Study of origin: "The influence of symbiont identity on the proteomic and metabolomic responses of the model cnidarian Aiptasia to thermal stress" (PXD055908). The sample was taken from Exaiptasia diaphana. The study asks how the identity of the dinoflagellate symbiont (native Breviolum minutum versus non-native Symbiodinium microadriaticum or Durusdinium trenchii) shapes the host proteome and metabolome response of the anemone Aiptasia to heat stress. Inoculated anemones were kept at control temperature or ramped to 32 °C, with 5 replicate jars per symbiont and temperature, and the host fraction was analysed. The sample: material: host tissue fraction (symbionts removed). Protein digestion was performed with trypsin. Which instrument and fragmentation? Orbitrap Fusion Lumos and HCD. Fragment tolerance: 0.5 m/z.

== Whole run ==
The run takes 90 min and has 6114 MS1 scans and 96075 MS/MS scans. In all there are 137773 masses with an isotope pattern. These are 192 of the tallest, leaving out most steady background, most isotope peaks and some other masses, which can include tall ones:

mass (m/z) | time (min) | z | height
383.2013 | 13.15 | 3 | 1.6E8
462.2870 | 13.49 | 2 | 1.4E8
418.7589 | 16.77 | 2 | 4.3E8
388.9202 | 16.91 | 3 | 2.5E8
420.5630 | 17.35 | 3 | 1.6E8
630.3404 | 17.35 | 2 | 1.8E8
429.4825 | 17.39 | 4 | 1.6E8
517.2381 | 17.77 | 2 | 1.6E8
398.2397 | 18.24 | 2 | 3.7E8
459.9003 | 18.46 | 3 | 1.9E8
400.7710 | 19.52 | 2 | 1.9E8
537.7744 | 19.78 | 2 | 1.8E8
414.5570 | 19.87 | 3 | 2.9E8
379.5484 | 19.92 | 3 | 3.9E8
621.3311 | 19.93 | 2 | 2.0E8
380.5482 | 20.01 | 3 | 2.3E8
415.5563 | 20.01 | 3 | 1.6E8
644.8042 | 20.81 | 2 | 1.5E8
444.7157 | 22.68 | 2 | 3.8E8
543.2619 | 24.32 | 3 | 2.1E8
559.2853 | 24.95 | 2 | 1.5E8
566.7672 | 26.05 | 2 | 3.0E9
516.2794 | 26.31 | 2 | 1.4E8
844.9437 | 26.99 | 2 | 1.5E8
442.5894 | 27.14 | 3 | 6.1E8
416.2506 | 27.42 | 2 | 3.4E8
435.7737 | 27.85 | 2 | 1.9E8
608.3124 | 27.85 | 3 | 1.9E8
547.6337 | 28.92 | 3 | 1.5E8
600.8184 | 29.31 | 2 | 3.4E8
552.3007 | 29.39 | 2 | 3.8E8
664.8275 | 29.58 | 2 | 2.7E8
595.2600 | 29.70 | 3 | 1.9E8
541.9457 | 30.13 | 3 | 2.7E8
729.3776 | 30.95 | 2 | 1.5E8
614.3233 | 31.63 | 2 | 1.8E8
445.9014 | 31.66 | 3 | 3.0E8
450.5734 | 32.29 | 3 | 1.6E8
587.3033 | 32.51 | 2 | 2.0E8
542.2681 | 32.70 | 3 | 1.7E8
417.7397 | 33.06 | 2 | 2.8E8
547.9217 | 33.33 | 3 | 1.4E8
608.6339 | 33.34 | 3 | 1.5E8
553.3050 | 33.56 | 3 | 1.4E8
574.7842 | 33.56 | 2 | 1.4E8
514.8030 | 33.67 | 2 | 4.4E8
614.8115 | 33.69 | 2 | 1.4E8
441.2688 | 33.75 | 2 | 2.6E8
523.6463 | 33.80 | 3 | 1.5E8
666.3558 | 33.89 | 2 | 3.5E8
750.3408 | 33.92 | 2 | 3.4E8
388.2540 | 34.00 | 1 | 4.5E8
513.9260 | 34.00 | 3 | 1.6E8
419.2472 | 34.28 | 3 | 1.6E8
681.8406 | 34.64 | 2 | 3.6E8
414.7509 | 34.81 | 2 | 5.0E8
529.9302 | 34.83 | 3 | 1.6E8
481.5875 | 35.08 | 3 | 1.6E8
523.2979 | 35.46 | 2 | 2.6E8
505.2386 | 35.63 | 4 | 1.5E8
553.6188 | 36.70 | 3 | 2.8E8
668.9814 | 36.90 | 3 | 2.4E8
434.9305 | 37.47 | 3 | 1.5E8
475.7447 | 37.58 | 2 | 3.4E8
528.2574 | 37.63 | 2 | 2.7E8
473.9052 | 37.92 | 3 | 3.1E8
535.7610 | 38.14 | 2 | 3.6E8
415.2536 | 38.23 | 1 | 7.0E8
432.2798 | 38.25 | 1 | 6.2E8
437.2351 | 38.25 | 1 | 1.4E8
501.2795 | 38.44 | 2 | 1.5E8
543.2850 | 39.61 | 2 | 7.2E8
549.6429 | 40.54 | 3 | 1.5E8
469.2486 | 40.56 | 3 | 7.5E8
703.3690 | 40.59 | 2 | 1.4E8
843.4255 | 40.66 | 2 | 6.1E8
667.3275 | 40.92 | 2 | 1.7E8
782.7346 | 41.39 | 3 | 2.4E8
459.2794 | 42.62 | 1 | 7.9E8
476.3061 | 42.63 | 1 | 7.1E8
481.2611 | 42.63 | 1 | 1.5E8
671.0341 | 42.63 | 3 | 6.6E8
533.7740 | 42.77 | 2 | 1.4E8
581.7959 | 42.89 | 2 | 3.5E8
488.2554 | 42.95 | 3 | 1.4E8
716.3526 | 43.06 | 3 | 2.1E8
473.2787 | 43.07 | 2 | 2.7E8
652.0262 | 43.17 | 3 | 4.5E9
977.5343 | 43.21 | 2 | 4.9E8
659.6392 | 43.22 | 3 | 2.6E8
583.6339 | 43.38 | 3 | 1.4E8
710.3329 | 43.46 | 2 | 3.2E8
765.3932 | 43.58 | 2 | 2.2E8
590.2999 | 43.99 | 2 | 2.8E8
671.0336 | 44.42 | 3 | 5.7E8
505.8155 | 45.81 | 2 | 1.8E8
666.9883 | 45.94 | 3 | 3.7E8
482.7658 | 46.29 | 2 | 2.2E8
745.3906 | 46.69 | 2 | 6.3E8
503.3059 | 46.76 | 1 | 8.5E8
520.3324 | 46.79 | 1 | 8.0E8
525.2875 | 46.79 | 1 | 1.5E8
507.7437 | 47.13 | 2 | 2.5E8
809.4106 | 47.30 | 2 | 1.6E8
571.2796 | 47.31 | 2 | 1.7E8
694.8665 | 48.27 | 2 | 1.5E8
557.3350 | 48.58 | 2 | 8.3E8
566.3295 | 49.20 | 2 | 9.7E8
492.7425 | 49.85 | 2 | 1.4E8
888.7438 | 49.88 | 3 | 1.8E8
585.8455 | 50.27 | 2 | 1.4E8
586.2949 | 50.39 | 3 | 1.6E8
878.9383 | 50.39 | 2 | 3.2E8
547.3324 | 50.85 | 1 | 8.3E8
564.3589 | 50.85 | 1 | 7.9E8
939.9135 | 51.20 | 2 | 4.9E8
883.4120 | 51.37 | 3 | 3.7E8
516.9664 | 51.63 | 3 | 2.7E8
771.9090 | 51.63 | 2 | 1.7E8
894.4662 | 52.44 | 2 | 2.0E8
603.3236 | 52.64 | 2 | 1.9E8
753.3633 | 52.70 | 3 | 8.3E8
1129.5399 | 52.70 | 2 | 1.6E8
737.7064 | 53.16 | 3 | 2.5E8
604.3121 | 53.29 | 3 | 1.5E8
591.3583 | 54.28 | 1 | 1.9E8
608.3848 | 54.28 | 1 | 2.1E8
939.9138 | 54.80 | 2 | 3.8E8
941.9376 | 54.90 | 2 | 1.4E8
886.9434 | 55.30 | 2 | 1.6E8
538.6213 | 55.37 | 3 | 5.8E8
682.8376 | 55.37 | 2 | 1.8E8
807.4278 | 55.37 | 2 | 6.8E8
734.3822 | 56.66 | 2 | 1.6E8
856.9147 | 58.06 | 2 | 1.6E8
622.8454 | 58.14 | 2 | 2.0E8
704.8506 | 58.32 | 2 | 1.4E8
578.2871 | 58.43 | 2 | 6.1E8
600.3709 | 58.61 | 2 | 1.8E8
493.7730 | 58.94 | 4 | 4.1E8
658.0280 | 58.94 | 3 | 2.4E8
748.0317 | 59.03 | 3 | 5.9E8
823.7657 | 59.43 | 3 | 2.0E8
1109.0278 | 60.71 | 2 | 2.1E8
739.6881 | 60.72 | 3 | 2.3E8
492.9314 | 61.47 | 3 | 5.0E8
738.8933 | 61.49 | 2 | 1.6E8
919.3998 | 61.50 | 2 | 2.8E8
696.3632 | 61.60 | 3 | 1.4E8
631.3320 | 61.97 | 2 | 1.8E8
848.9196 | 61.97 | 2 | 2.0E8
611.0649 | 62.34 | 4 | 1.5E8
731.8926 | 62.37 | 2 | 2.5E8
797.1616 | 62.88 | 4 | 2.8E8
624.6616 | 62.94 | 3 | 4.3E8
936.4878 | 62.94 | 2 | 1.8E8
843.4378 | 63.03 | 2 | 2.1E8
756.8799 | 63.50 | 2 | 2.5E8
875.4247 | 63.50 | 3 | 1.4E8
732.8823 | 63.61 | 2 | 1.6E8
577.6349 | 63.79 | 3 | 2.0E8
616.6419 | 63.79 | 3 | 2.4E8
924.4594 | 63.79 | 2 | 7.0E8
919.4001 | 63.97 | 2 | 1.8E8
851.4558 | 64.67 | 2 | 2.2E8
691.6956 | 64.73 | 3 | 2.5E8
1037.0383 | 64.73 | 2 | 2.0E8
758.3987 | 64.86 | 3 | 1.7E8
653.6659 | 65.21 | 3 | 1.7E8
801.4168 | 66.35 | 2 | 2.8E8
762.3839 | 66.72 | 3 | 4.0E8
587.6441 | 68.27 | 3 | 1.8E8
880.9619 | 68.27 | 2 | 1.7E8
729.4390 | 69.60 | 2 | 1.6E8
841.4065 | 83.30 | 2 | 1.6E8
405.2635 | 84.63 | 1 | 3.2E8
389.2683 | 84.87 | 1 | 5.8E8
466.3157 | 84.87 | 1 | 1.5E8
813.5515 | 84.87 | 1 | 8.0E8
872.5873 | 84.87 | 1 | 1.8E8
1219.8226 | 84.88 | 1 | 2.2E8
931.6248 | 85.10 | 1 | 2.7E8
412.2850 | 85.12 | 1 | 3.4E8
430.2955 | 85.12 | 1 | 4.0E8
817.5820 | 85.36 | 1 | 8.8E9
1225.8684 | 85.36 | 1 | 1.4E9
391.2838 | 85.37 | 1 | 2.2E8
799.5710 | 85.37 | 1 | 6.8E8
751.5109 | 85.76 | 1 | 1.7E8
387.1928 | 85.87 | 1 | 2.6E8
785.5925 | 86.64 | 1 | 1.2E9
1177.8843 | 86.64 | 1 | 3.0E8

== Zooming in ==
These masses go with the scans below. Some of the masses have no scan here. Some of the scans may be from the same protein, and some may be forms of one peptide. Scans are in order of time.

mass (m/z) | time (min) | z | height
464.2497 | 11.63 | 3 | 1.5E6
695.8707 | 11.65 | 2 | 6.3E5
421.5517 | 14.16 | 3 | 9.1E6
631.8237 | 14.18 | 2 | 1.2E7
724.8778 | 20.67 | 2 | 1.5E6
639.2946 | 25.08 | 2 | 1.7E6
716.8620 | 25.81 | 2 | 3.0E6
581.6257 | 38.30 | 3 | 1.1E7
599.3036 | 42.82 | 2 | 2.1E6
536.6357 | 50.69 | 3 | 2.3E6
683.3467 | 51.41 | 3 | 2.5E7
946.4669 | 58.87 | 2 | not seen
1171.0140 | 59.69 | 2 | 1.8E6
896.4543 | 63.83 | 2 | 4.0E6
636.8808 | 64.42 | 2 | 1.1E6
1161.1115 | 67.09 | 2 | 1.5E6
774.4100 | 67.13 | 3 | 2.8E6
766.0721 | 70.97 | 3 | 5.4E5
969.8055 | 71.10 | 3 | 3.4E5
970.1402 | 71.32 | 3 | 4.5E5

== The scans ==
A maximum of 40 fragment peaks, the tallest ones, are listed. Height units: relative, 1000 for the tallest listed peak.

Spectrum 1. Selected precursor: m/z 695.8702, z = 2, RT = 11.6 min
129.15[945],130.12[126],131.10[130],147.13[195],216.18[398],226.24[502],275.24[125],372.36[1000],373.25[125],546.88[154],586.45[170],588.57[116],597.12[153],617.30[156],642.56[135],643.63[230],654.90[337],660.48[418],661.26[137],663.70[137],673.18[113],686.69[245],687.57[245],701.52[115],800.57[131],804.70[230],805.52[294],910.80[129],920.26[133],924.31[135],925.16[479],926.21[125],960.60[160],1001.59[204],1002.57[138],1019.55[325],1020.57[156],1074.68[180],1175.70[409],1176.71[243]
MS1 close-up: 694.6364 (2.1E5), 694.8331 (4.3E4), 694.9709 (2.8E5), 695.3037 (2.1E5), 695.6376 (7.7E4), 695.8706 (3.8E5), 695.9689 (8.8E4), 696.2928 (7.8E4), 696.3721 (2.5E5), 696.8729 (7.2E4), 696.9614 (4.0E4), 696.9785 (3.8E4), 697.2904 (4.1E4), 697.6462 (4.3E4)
Ranked matches:
- SKTNC[Carbamidomethyl]VDTIPKK [0.99]
What each peak is:
- y1, 147.13
- y2, 275.24
- y3, 372.36
- y5, 586.45
- y6, 701.52
- y7, 800.57
- y8, 960.60
- y9, 1074.68
- y10, 1175.70
- y10^2+, 588.57
- b2, 216.18
- b7, 805.52
- b9, 1019.55
- y1-18, 129.15
- y11-18^2+, 643.63
- b9-18, 1001.59
- y3 13C, 373.25
- b9 13C, 1020.57
- y10 13C, 1176.71

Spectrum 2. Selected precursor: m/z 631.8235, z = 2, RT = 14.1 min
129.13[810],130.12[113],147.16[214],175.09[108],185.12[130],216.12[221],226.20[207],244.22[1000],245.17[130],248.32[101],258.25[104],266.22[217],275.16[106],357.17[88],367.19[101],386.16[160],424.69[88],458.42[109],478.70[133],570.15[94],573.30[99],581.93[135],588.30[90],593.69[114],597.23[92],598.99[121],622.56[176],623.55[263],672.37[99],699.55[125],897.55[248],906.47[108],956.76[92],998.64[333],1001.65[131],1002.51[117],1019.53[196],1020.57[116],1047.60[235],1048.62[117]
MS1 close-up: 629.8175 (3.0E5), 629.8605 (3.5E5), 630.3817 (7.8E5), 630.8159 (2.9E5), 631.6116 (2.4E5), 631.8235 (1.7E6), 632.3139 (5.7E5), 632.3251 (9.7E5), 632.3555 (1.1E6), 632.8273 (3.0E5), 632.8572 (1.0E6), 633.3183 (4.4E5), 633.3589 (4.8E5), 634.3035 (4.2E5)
Relative to scan 1, this peptide measures about 128.09 Da lighter. The peaks in common include that scan's b2, b9 and y1. Shifted by that mass: scan 1's y3 to 244.22 (y2 here), y5 to 458.42 (y4 here), y10 to 1047.60 (y9 here).
Ranked matches:
- SKTNC[Carbamidomethyl]VDTIPK [0.99]
What each peak is:
- y1, 147.16
- y2, 244.22
- y3, 357.17
- y4, 458.42
- y9, 1047.60
- y10^2+, 588.30
- b2, 216.12
- b8, 906.47
- b9, 1019.53
- y1-18, 129.13
- y2-18, 226.20
- y5 or b5-18, 573.30
- y6 or b6-18, 672.37
- b9 13C, 1020.57
- y9 13C, 1048.62

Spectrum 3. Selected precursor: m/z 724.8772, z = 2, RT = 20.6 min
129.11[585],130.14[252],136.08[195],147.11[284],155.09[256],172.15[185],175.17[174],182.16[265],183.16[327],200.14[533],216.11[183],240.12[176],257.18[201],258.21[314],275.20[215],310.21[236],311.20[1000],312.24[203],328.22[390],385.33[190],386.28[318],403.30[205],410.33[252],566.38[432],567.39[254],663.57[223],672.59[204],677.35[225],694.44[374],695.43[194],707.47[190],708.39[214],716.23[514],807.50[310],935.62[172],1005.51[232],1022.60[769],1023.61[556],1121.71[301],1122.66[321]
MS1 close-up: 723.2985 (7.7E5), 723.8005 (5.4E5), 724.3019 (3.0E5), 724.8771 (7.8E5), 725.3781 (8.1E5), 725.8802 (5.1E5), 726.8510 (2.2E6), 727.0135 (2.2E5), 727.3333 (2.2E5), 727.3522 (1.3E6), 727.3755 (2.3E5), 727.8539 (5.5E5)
Ranked matches:
- QAQVSQIQYQQK [0.99]
What each peak is:
- y1, 147.11
- y2, 275.20
- y3, 403.30
- y4, 566.38
- y5, 694.44
- y6, 807.50
- y7, 935.62
- y8, 1022.60
- y9, 1121.71
- b2, 200.14
- b3, 328.22
- y1-18, 129.11
- y2-18, 257.18
- y2-17, 258.21
- y3-18, 385.33
- y3-17, 386.28
- y5-17, 677.35
- y8-17, 1005.51
- b2-18, 182.16
- b2-17, 183.16
- b3-18, 310.21
- b3-17, 311.20
- b4-17, 410.33
- a2, 172.15
- p-18^2+, 716.23
- imm. Y, 136.08
- y5 13C, 695.43
- y8 13C, 1023.61

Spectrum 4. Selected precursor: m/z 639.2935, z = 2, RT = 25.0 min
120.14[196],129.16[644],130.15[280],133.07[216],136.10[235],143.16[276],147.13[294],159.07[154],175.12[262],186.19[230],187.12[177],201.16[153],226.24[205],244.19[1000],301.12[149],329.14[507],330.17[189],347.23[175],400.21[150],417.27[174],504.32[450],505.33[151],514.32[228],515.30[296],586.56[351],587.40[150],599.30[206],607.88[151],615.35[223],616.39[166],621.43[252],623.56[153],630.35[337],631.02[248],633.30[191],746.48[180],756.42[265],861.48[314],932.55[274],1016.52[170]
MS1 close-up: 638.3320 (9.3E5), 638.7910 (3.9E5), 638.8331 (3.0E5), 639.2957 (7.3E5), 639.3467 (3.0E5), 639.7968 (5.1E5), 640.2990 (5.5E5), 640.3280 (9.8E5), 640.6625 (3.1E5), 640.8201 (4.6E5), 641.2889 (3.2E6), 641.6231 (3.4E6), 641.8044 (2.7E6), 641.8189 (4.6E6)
Ranked matches:
- QGC[Carbamidomethyl]ADIEPYPK [0.99]
What each peak is:
- y1, 147.13
- y2, 244.19
- y4, 504.32
- y5, 633.30
- y6, 746.48
- y7, 861.48
- y8, 932.55
- b2, 186.19
- b4, 417.27
- y1-18, 129.16
- y2-18, 226.24
- y5-18, 615.35
- b3-17, 329.14
- b4-17, 400.21
- b7-18, 756.42
- b9-18, 1016.52
- p-18^2+, 630.35
- imm. Y, 136.10
- y4 13C, 505.33

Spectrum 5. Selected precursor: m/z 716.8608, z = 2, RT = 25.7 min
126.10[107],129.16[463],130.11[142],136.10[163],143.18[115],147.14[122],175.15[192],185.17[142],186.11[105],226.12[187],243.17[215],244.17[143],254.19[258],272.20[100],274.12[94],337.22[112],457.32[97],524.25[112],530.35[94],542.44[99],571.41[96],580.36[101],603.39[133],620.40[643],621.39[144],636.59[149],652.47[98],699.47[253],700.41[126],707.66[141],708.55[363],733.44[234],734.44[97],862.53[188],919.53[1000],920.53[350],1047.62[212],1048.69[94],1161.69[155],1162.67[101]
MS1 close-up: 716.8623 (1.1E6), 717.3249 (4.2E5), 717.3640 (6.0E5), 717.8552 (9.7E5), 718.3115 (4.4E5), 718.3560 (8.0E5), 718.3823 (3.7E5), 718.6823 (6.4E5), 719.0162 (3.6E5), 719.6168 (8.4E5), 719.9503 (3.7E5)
Ranked matches:
- [Acetyl]-TQNKGEIPNYAR [0.99]
What each peak is:
- y1, 175.15
- y5, 620.40
- y6, 733.44
- y7, 862.53
- y8, 919.53
- y9, 1047.62
- y9^2+, 524.25
- y10, 1161.69
- b2, 272.20
- b5, 571.41
- b6, 700.41
- y5-17, 603.39
- y11-18^2+, 636.59
- b2-18, 254.19
- imm. Y, 136.10
- y5 13C, 621.39
- y6 13C, 734.44
- y8 13C, 920.53
- y9 13C, 1048.69
- y10 13C, 1162.67

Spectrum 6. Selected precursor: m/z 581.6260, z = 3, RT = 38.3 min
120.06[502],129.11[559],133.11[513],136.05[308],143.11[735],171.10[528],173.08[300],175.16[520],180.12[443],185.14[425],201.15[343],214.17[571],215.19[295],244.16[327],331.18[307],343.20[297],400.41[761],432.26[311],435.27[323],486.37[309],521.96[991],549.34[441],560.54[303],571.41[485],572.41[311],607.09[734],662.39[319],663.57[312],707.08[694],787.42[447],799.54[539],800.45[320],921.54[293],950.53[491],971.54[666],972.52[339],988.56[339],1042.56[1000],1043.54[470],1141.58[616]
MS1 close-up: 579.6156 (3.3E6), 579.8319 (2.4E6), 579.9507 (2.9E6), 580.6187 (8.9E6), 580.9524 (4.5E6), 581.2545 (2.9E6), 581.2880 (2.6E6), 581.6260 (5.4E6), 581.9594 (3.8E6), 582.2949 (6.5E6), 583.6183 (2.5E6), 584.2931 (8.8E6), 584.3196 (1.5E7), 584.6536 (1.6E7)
Ranked matches:
- VAC[Carbamidomethyl]SLAVAGDHLNPYR [0.99]
What each peak is:
- y1, 175.16
- y3, 435.27
- y4, 549.34
- y5, 662.39
- y6, 799.54
- y6^2+, 400.41
- y8, 971.54
- y8^2+, 486.37
- y9, 1042.56
- y9^2+, 521.96
- y10, 1141.58
- y10^2+, 571.41
- y11^2+, 607.09
- y13^2+, 707.08
- b2, 171.10
- b3, 331.18
- a2, 143.11
- imm. Y, 136.05
- y6 13C, 800.45
- y8 13C, 972.52
- y9 13C, 1043.54

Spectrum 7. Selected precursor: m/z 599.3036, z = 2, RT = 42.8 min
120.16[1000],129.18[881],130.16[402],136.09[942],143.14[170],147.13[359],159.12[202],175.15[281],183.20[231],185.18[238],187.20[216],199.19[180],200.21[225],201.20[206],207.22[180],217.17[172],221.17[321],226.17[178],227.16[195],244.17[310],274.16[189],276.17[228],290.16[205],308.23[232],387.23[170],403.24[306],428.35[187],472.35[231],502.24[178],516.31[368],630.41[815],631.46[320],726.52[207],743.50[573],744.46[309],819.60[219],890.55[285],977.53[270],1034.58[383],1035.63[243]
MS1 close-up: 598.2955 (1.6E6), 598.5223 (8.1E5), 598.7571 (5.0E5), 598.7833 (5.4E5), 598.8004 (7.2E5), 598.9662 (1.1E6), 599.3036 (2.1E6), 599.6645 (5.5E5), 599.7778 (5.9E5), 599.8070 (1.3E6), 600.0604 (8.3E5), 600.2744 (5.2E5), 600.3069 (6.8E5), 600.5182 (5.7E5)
Ranked matches:
- YGSFLNLNNR [0.99]
What each peak is:
- y1, 175.15
- y3, 403.24
- y4, 516.31
- y5, 630.41
- y6, 743.50
- y7, 890.55
- y8, 977.53
- y9, 1034.58
- b2, 221.17
- b3, 308.23
- y6-17, 726.52
- b3-18, 290.16
- imm. F, 120.16
- y5 13C, 631.46
- y6 13C, 744.46
- y9 13C, 1035.63

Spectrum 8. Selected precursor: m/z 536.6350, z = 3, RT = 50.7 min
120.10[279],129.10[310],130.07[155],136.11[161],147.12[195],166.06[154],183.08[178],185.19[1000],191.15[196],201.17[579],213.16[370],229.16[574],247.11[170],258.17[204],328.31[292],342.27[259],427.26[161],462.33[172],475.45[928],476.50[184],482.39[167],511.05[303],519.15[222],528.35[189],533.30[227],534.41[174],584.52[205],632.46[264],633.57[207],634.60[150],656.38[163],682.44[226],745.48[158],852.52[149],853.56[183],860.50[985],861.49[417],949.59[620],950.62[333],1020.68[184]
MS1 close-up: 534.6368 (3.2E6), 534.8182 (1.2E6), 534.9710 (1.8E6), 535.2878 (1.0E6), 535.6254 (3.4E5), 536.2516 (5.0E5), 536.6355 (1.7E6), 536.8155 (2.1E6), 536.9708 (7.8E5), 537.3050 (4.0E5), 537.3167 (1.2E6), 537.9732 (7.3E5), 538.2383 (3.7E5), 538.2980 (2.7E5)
Ranked matches:
- DLLVM[Oxidation]APGLTVHAVR [0.99]
What each peak is:
- y4, 482.39
- y6, 682.44
- y8, 852.52
- y9, 949.59
- y9^2+, 475.45
- y10, 1020.68
- y10^2+, 511.05
- y11^2+, 584.52
- b2, 229.16
- b3, 342.27
- b12^2+, 632.46
- y3-17, 328.31
- a2, 201.17
- y9 13C, 950.62

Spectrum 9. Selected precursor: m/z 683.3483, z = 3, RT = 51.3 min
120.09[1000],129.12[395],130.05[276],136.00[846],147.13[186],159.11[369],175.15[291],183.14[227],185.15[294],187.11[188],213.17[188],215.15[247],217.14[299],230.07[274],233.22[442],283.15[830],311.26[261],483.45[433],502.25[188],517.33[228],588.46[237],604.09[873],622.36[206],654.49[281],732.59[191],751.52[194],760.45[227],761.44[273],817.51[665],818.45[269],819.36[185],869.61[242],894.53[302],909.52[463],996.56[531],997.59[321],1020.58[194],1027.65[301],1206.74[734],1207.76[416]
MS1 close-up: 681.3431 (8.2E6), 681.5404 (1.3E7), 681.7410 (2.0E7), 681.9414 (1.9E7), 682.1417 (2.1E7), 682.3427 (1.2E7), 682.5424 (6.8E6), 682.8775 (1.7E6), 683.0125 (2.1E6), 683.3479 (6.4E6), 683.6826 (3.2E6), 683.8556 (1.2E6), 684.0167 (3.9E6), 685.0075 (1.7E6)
Ranked matches:
- FYTDVDTPLSGTYSVVKR [0.99]
What each peak is:
- y1, 175.15
- y5, 588.46
- y6, 751.52
- y8, 909.52
- y9, 996.56
- y11, 1206.74
- y11^2+, 604.09
- y12^2+, 654.49
- y14^2+, 761.44
- y16^2+, 869.61
- b2, 311.26
- y4-18, 483.45
- a2, 283.15
- imm. F, 120.09
- imm. Y, 136.00
- y9 13C, 997.59
- y11 13C, 1207.76

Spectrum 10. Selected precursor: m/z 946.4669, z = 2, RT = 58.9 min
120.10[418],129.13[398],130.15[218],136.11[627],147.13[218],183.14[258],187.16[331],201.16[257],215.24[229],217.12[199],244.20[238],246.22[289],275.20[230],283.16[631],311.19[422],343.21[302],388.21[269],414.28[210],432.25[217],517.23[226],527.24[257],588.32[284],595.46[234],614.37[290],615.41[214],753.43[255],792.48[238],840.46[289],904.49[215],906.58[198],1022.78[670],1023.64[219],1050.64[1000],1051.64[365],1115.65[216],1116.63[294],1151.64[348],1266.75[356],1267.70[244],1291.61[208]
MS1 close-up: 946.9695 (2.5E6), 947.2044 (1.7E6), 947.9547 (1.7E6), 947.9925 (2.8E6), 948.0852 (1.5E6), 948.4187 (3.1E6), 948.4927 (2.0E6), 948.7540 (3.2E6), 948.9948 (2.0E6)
Relative to scan 9, the neutral mass is about 156.10 Da lighter. The peaks in common include that scan's b2. Moved by the same mass: that scan's y5 to 432.25 (y4 here), y6 to 595.46 (y5 here), y8 to 753.43 (y7 here), y9 to 840.46 (y8 here), y11 to 1050.64 (y10 here).
Ranked matches:
- FYTDVDTPLSGTYSVVK [0.99]
What each peak is:
- y1, 147.13
- y2, 246.22
- y4, 432.25
- y5, 595.46
- y7, 753.43
- y8, 840.46
- y10, 1050.64
- y11, 1151.64
- y12, 1266.75
- b2, 311.19
- b4, 527.24
- y1-18, 129.13
- y4-18, 414.28
- a2, 283.16
- imm. Y, 136.11
- y10 13C, 1051.64
- y12 13C, 1267.70

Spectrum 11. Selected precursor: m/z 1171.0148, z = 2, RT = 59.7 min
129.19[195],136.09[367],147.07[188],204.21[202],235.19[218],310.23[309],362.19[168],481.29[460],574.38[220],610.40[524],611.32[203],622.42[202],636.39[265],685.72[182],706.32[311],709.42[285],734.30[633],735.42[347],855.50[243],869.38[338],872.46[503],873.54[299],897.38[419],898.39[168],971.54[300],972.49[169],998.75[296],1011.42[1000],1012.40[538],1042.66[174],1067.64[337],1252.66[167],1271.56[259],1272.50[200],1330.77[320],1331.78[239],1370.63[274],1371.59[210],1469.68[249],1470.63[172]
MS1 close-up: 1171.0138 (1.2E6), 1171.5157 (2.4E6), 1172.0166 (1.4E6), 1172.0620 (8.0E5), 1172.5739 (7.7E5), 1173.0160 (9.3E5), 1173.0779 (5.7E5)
Ranked matches:
- C[Pyro-carbamidomethyl]DSPGPHYNPYVVYVEGNYK [0.70]
What each peak is:
- y1, 147.07
- y2, 310.23
- y4, 481.29
- y5, 610.40
- y6, 709.42
- y7, 872.46
- y8, 971.54
- y11, 1330.77
- y17^2+, 998.75
- b7, 734.30
- b8, 897.38
- b9, 1011.42
- b11, 1271.56
- b11^2+, 636.39
- b12, 1370.63
- b13, 1469.68
- y1-18, 129.19
- y7-17, 855.50
- a7, 706.32
- a8, 869.38
- imm. Y, 136.09
- y5 13C, 611.32
- b7 13C, 735.42
- y7 13C, 873.54
- b8 13C, 898.39
- y8 13C, 972.49
- b9 13C, 1012.40
- b11 13C, 1272.50
- y11 13C, 1331.78
- b12 13C, 1371.59
- b13 13C, 1470.63

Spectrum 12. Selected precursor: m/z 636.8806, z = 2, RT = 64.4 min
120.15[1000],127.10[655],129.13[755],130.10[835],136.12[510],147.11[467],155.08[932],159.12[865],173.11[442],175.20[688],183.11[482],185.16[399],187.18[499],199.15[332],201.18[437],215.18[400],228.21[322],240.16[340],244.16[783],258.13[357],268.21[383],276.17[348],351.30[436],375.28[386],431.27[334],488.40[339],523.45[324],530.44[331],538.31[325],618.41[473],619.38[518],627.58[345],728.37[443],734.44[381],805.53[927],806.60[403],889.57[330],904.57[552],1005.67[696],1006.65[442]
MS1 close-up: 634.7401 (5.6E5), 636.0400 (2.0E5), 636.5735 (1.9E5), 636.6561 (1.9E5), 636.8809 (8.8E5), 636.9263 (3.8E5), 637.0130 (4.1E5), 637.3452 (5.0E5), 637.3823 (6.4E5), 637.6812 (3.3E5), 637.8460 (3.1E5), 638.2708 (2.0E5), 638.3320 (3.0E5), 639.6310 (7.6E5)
Ranked matches:
- GPLTVAVFLVEK [0.99]
What each peak is:
- y1, 147.11
- y2, 276.17
- y3, 375.28
- y4, 488.40
- y6, 734.44
- y7, 805.53
- y8, 904.57
- y9, 1005.67
- b2, 155.08
- b3, 268.21
- y1-18, 129.13
- a2, 127.10
- a3, 240.16
- imm. F, 120.15
- y7 13C, 806.60
- y9 13C, 1006.65

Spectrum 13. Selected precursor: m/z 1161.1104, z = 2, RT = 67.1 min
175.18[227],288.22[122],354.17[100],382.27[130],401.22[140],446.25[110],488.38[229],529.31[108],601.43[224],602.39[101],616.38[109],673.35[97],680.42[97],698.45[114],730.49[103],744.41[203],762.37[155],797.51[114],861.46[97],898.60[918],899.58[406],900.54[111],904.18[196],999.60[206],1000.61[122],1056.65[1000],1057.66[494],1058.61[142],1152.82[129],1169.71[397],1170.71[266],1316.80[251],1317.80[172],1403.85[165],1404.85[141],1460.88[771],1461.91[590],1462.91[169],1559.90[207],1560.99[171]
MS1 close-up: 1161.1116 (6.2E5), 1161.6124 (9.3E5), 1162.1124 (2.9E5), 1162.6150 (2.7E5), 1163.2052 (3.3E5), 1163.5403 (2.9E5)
Ranked matches:
- AGLGM[Oxidation]TSGAVGSFIGTPAEISLIR [0.99]
What each peak is:
- y1, 175.18
- y2, 288.22
- y3, 401.22
- y4, 488.38
- y5, 601.43
- y6, 730.49
- y8, 898.60
- y9, 999.60
- y10, 1056.65
- y11, 1169.71
- y12, 1316.80
- y13, 1403.85
- y14, 1460.88
- y15, 1559.90
- b5, 446.25
- b9, 762.37
- b10, 861.46
- b6-18, 529.31
- b7-18, 616.38
- b8-18, 673.35
- b9-18, 744.41
- y5 13C, 602.39
- y8 13C, 899.58
- y9 13C, 1000.61
- y10 13C, 1057.66
- y11 13C, 1170.71
- y12 13C, 1317.80
- y13 13C, 1404.85
- y14 13C, 1461.91
- y15 13C, 1560.99

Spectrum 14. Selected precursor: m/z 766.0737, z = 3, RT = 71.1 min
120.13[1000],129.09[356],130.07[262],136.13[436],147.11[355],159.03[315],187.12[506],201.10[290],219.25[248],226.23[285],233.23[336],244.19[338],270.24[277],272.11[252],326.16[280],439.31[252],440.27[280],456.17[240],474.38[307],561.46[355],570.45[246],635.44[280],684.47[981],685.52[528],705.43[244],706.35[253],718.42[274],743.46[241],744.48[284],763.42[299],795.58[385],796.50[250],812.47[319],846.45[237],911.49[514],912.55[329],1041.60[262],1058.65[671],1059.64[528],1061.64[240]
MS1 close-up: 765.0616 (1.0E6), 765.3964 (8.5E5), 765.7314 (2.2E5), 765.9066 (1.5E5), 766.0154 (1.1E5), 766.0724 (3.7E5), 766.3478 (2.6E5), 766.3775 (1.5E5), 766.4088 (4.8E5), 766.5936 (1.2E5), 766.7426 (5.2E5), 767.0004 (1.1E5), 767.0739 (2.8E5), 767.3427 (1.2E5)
Ranked matches:
- FIM[Oxidation]GGLAGM[Oxidation]GATVFVQPLDLVK [0.90]
What each peak is:
- y1, 147.11
- y4, 474.38
- y6, 684.47
- y7, 812.47
- y8, 911.49
- y9, 1058.65
- b6, 635.44
- b7, 706.35
- b8, 763.42
- y1-18, 129.09
- y9-17, 1041.60
- b12-18^2+, 561.46
- b17-18^2+, 846.45
- a2, 233.23
- b12^2+ or y5-17, 570.45
- imm. F, 120.13
- y6 13C, 685.52
- y8 13C, 912.55
- y9 13C, 1059.64

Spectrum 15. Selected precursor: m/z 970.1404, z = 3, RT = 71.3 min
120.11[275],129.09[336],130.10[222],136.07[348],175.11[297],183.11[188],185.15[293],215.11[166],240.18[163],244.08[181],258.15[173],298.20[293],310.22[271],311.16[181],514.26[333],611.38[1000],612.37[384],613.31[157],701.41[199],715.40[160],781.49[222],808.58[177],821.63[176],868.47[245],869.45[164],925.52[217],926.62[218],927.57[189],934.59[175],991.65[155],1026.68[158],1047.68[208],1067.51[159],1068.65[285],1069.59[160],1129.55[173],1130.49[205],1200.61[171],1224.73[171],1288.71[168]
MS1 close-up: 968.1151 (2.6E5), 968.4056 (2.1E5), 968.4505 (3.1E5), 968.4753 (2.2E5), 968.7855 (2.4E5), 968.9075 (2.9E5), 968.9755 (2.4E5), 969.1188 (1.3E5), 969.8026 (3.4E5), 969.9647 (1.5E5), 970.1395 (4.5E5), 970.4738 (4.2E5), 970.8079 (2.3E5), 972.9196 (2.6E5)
Ranked matches:
- TTLEQQLLDSYKEASAC[Carbamidomethyl]TSGLPGFYK with an M+1 precursor [0.90]
What each peak is:
- y2, 310.22
- y4, 514.26
- y5, 611.38
- y7, 781.49
- y8, 868.47
- y10, 1129.55
- y11, 1200.61
- y15^2+, 808.58
- y19^2+, 1047.68
- b6, 701.41
- y1-18, 129.09
- b2-18, 185.15
- b3-18, 298.20
- a2, 175.11
- imm. F, 120.11
- imm. Y, 136.07
- y5 13C, 612.37
- y8 13C, 869.45

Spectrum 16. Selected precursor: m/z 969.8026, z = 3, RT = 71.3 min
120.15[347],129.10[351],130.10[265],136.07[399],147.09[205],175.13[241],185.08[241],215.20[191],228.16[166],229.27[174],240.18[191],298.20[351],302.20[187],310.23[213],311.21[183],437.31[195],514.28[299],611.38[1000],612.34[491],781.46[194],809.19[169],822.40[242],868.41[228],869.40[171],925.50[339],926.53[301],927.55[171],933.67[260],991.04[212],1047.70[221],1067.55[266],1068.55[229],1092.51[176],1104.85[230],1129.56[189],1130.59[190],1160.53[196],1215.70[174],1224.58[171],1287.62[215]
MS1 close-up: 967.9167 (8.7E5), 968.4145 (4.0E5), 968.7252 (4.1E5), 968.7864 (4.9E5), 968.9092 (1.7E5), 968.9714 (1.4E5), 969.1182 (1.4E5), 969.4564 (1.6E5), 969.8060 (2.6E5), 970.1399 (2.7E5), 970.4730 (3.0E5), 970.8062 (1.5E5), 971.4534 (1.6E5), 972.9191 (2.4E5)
Ranked matches:
- TTLEQQLLDSYKEASAC[Carbamidomethyl]TSGLPGFYK [0.99]
What each peak is:
- y1, 147.09
- y2, 310.23
- y3^2+, 229.27
- y4, 514.28
- y5, 611.38
- y7, 781.46
- y8, 868.41
- y12, 1287.62
- y17^2+, 933.67
- y18^2+, 991.04
- y19^2+, 1047.70
- b20^2+, 1092.51
- y1-18, 129.10
- b2-18, 185.08
- b3-18, 298.20
- a2, 175.13
- y10 or b10, 1129.56
- imm. F, 120.15
- imm. Y, 136.07
- y5 13C, 612.34

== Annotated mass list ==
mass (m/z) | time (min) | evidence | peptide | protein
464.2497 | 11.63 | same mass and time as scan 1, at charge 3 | SKTNC[Carbamidomethyl]VDTIPKK | Uncharacterized protein (A0A913WSA1)
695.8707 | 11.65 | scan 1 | SKTNC[Carbamidomethyl]VDTIPKK | Uncharacterized protein (A0A913WSA1)
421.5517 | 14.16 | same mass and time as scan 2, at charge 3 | SKTNC[Carbamidomethyl]VDTIPK | Uncharacterized protein (A0A913WSA1)
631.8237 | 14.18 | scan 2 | SKTNC[Carbamidomethyl]VDTIPK | Uncharacterized protein (A0A913WSA1)
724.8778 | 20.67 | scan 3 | QAQVSQIQYQQK | Band 7 domain-containing protein (A0A913XDM1)
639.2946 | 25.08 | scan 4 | QGC[Carbamidomethyl]ADIEPYPK | Superoxide dismutase copper/zinc binding domain-containing protein (A0A913X8X9)
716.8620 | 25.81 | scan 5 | [Acetyl]-TQNKGEIPNYAR | Mitochondrial 2-oxoglutarate/malate carrier protein (A0A913Y4E3)
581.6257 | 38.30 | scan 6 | VAC[Carbamidomethyl]SLAVAGDHLNPYR | Superoxide dismutase copper/zinc binding domain-containing protein (A0A913X8X9)
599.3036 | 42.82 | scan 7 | YGSFLNLNNR | Superoxide dismutase copper/zinc binding domain-containing protein (A0A913X8X9)
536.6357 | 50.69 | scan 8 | DLLVM[Oxidation]APGLTVHAVR | Band 7 domain-containing protein (A0A913XDM1)
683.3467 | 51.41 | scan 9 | FYTDVDTPLSGTYSVVKR | Superoxide dismutase copper/zinc binding domain-containing protein (A0A913X8X9)
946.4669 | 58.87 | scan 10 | FYTDVDTPLSGTYSVVK | Superoxide dismutase copper/zinc binding domain-containing protein (A0A913X8X9)
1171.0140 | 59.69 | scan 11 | C[Pyro-carbamidomethyl]DSPGPHYNPYVVYVEGNYK (uncertain) | Superoxide dismutase copper/zinc binding domain-containing protein (A0A913X8X9), if the peptide is right
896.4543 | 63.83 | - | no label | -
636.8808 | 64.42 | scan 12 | GPLTVAVFLVEK | FERM domain-containing protein 8 (A0A913WUF5)
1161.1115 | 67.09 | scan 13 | AGLGM[Oxidation]TSGAVGSFIGTPAEISLIR | Mitochondrial 2-oxoglutarate/malate carrier protein (A0A913Y4E3)
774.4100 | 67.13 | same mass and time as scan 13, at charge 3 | AGLGM[Oxidation]TSGAVGSFIGTPAEISLIR | Mitochondrial 2-oxoglutarate/malate carrier protein (A0A913Y4E3)
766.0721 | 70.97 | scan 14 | FIM[Oxidation]GGLAGM[Oxidation]GATVFVQPLDLVK | Mitochondrial 2-oxoglutarate/malate carrier protein (A0A913Y4E3)
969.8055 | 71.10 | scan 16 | TTLEQQLLDSYKEASAC[Carbamidomethyl]TSGLPGFYK | FERM domain-containing protein 8 (A0A913WUF5)
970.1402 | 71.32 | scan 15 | TTLEQQLLDSYKEASAC[Carbamidomethyl]TSGLPGFYK with an M+1 precursor | FERM domain-containing protein 8 (A0A913WUF5)

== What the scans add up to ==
- Scans 1 and 2: 2 peptides of Uncharacterized protein (A0A913WSA1). These scans cover residues 28-39 of its 114 residues.
- Scans 3 and 8: 2 peptides of Band 7 domain-containing protein (A0A913XDM1). These scans cover residues 154-168 and 220-231 of its 277 residues.
- Scans 4, 6, 7, 9 and 10: 5 peptides of Superoxide dismutase copper/zinc binding domain-containing protein (A0A913X8X9). These scans cover residues 397-412, 438-447, 635-652 and 666-676 of its 706 residues. Scan 11 may belong here too.
- Scans 5, 13 and 14: 3 peptides of Mitochondrial 2-oxoglutarate/malate carrier protein (A0A913Y4E3). These scans cover residues 2-35 and 112-135 of its 307 residues.
- Scans 12, 15 and 16: 2 peptides of FERM domain-containing protein 8 (A0A913WUF5). These scans cover residues 96-107 and 289-314 of its 501 residues.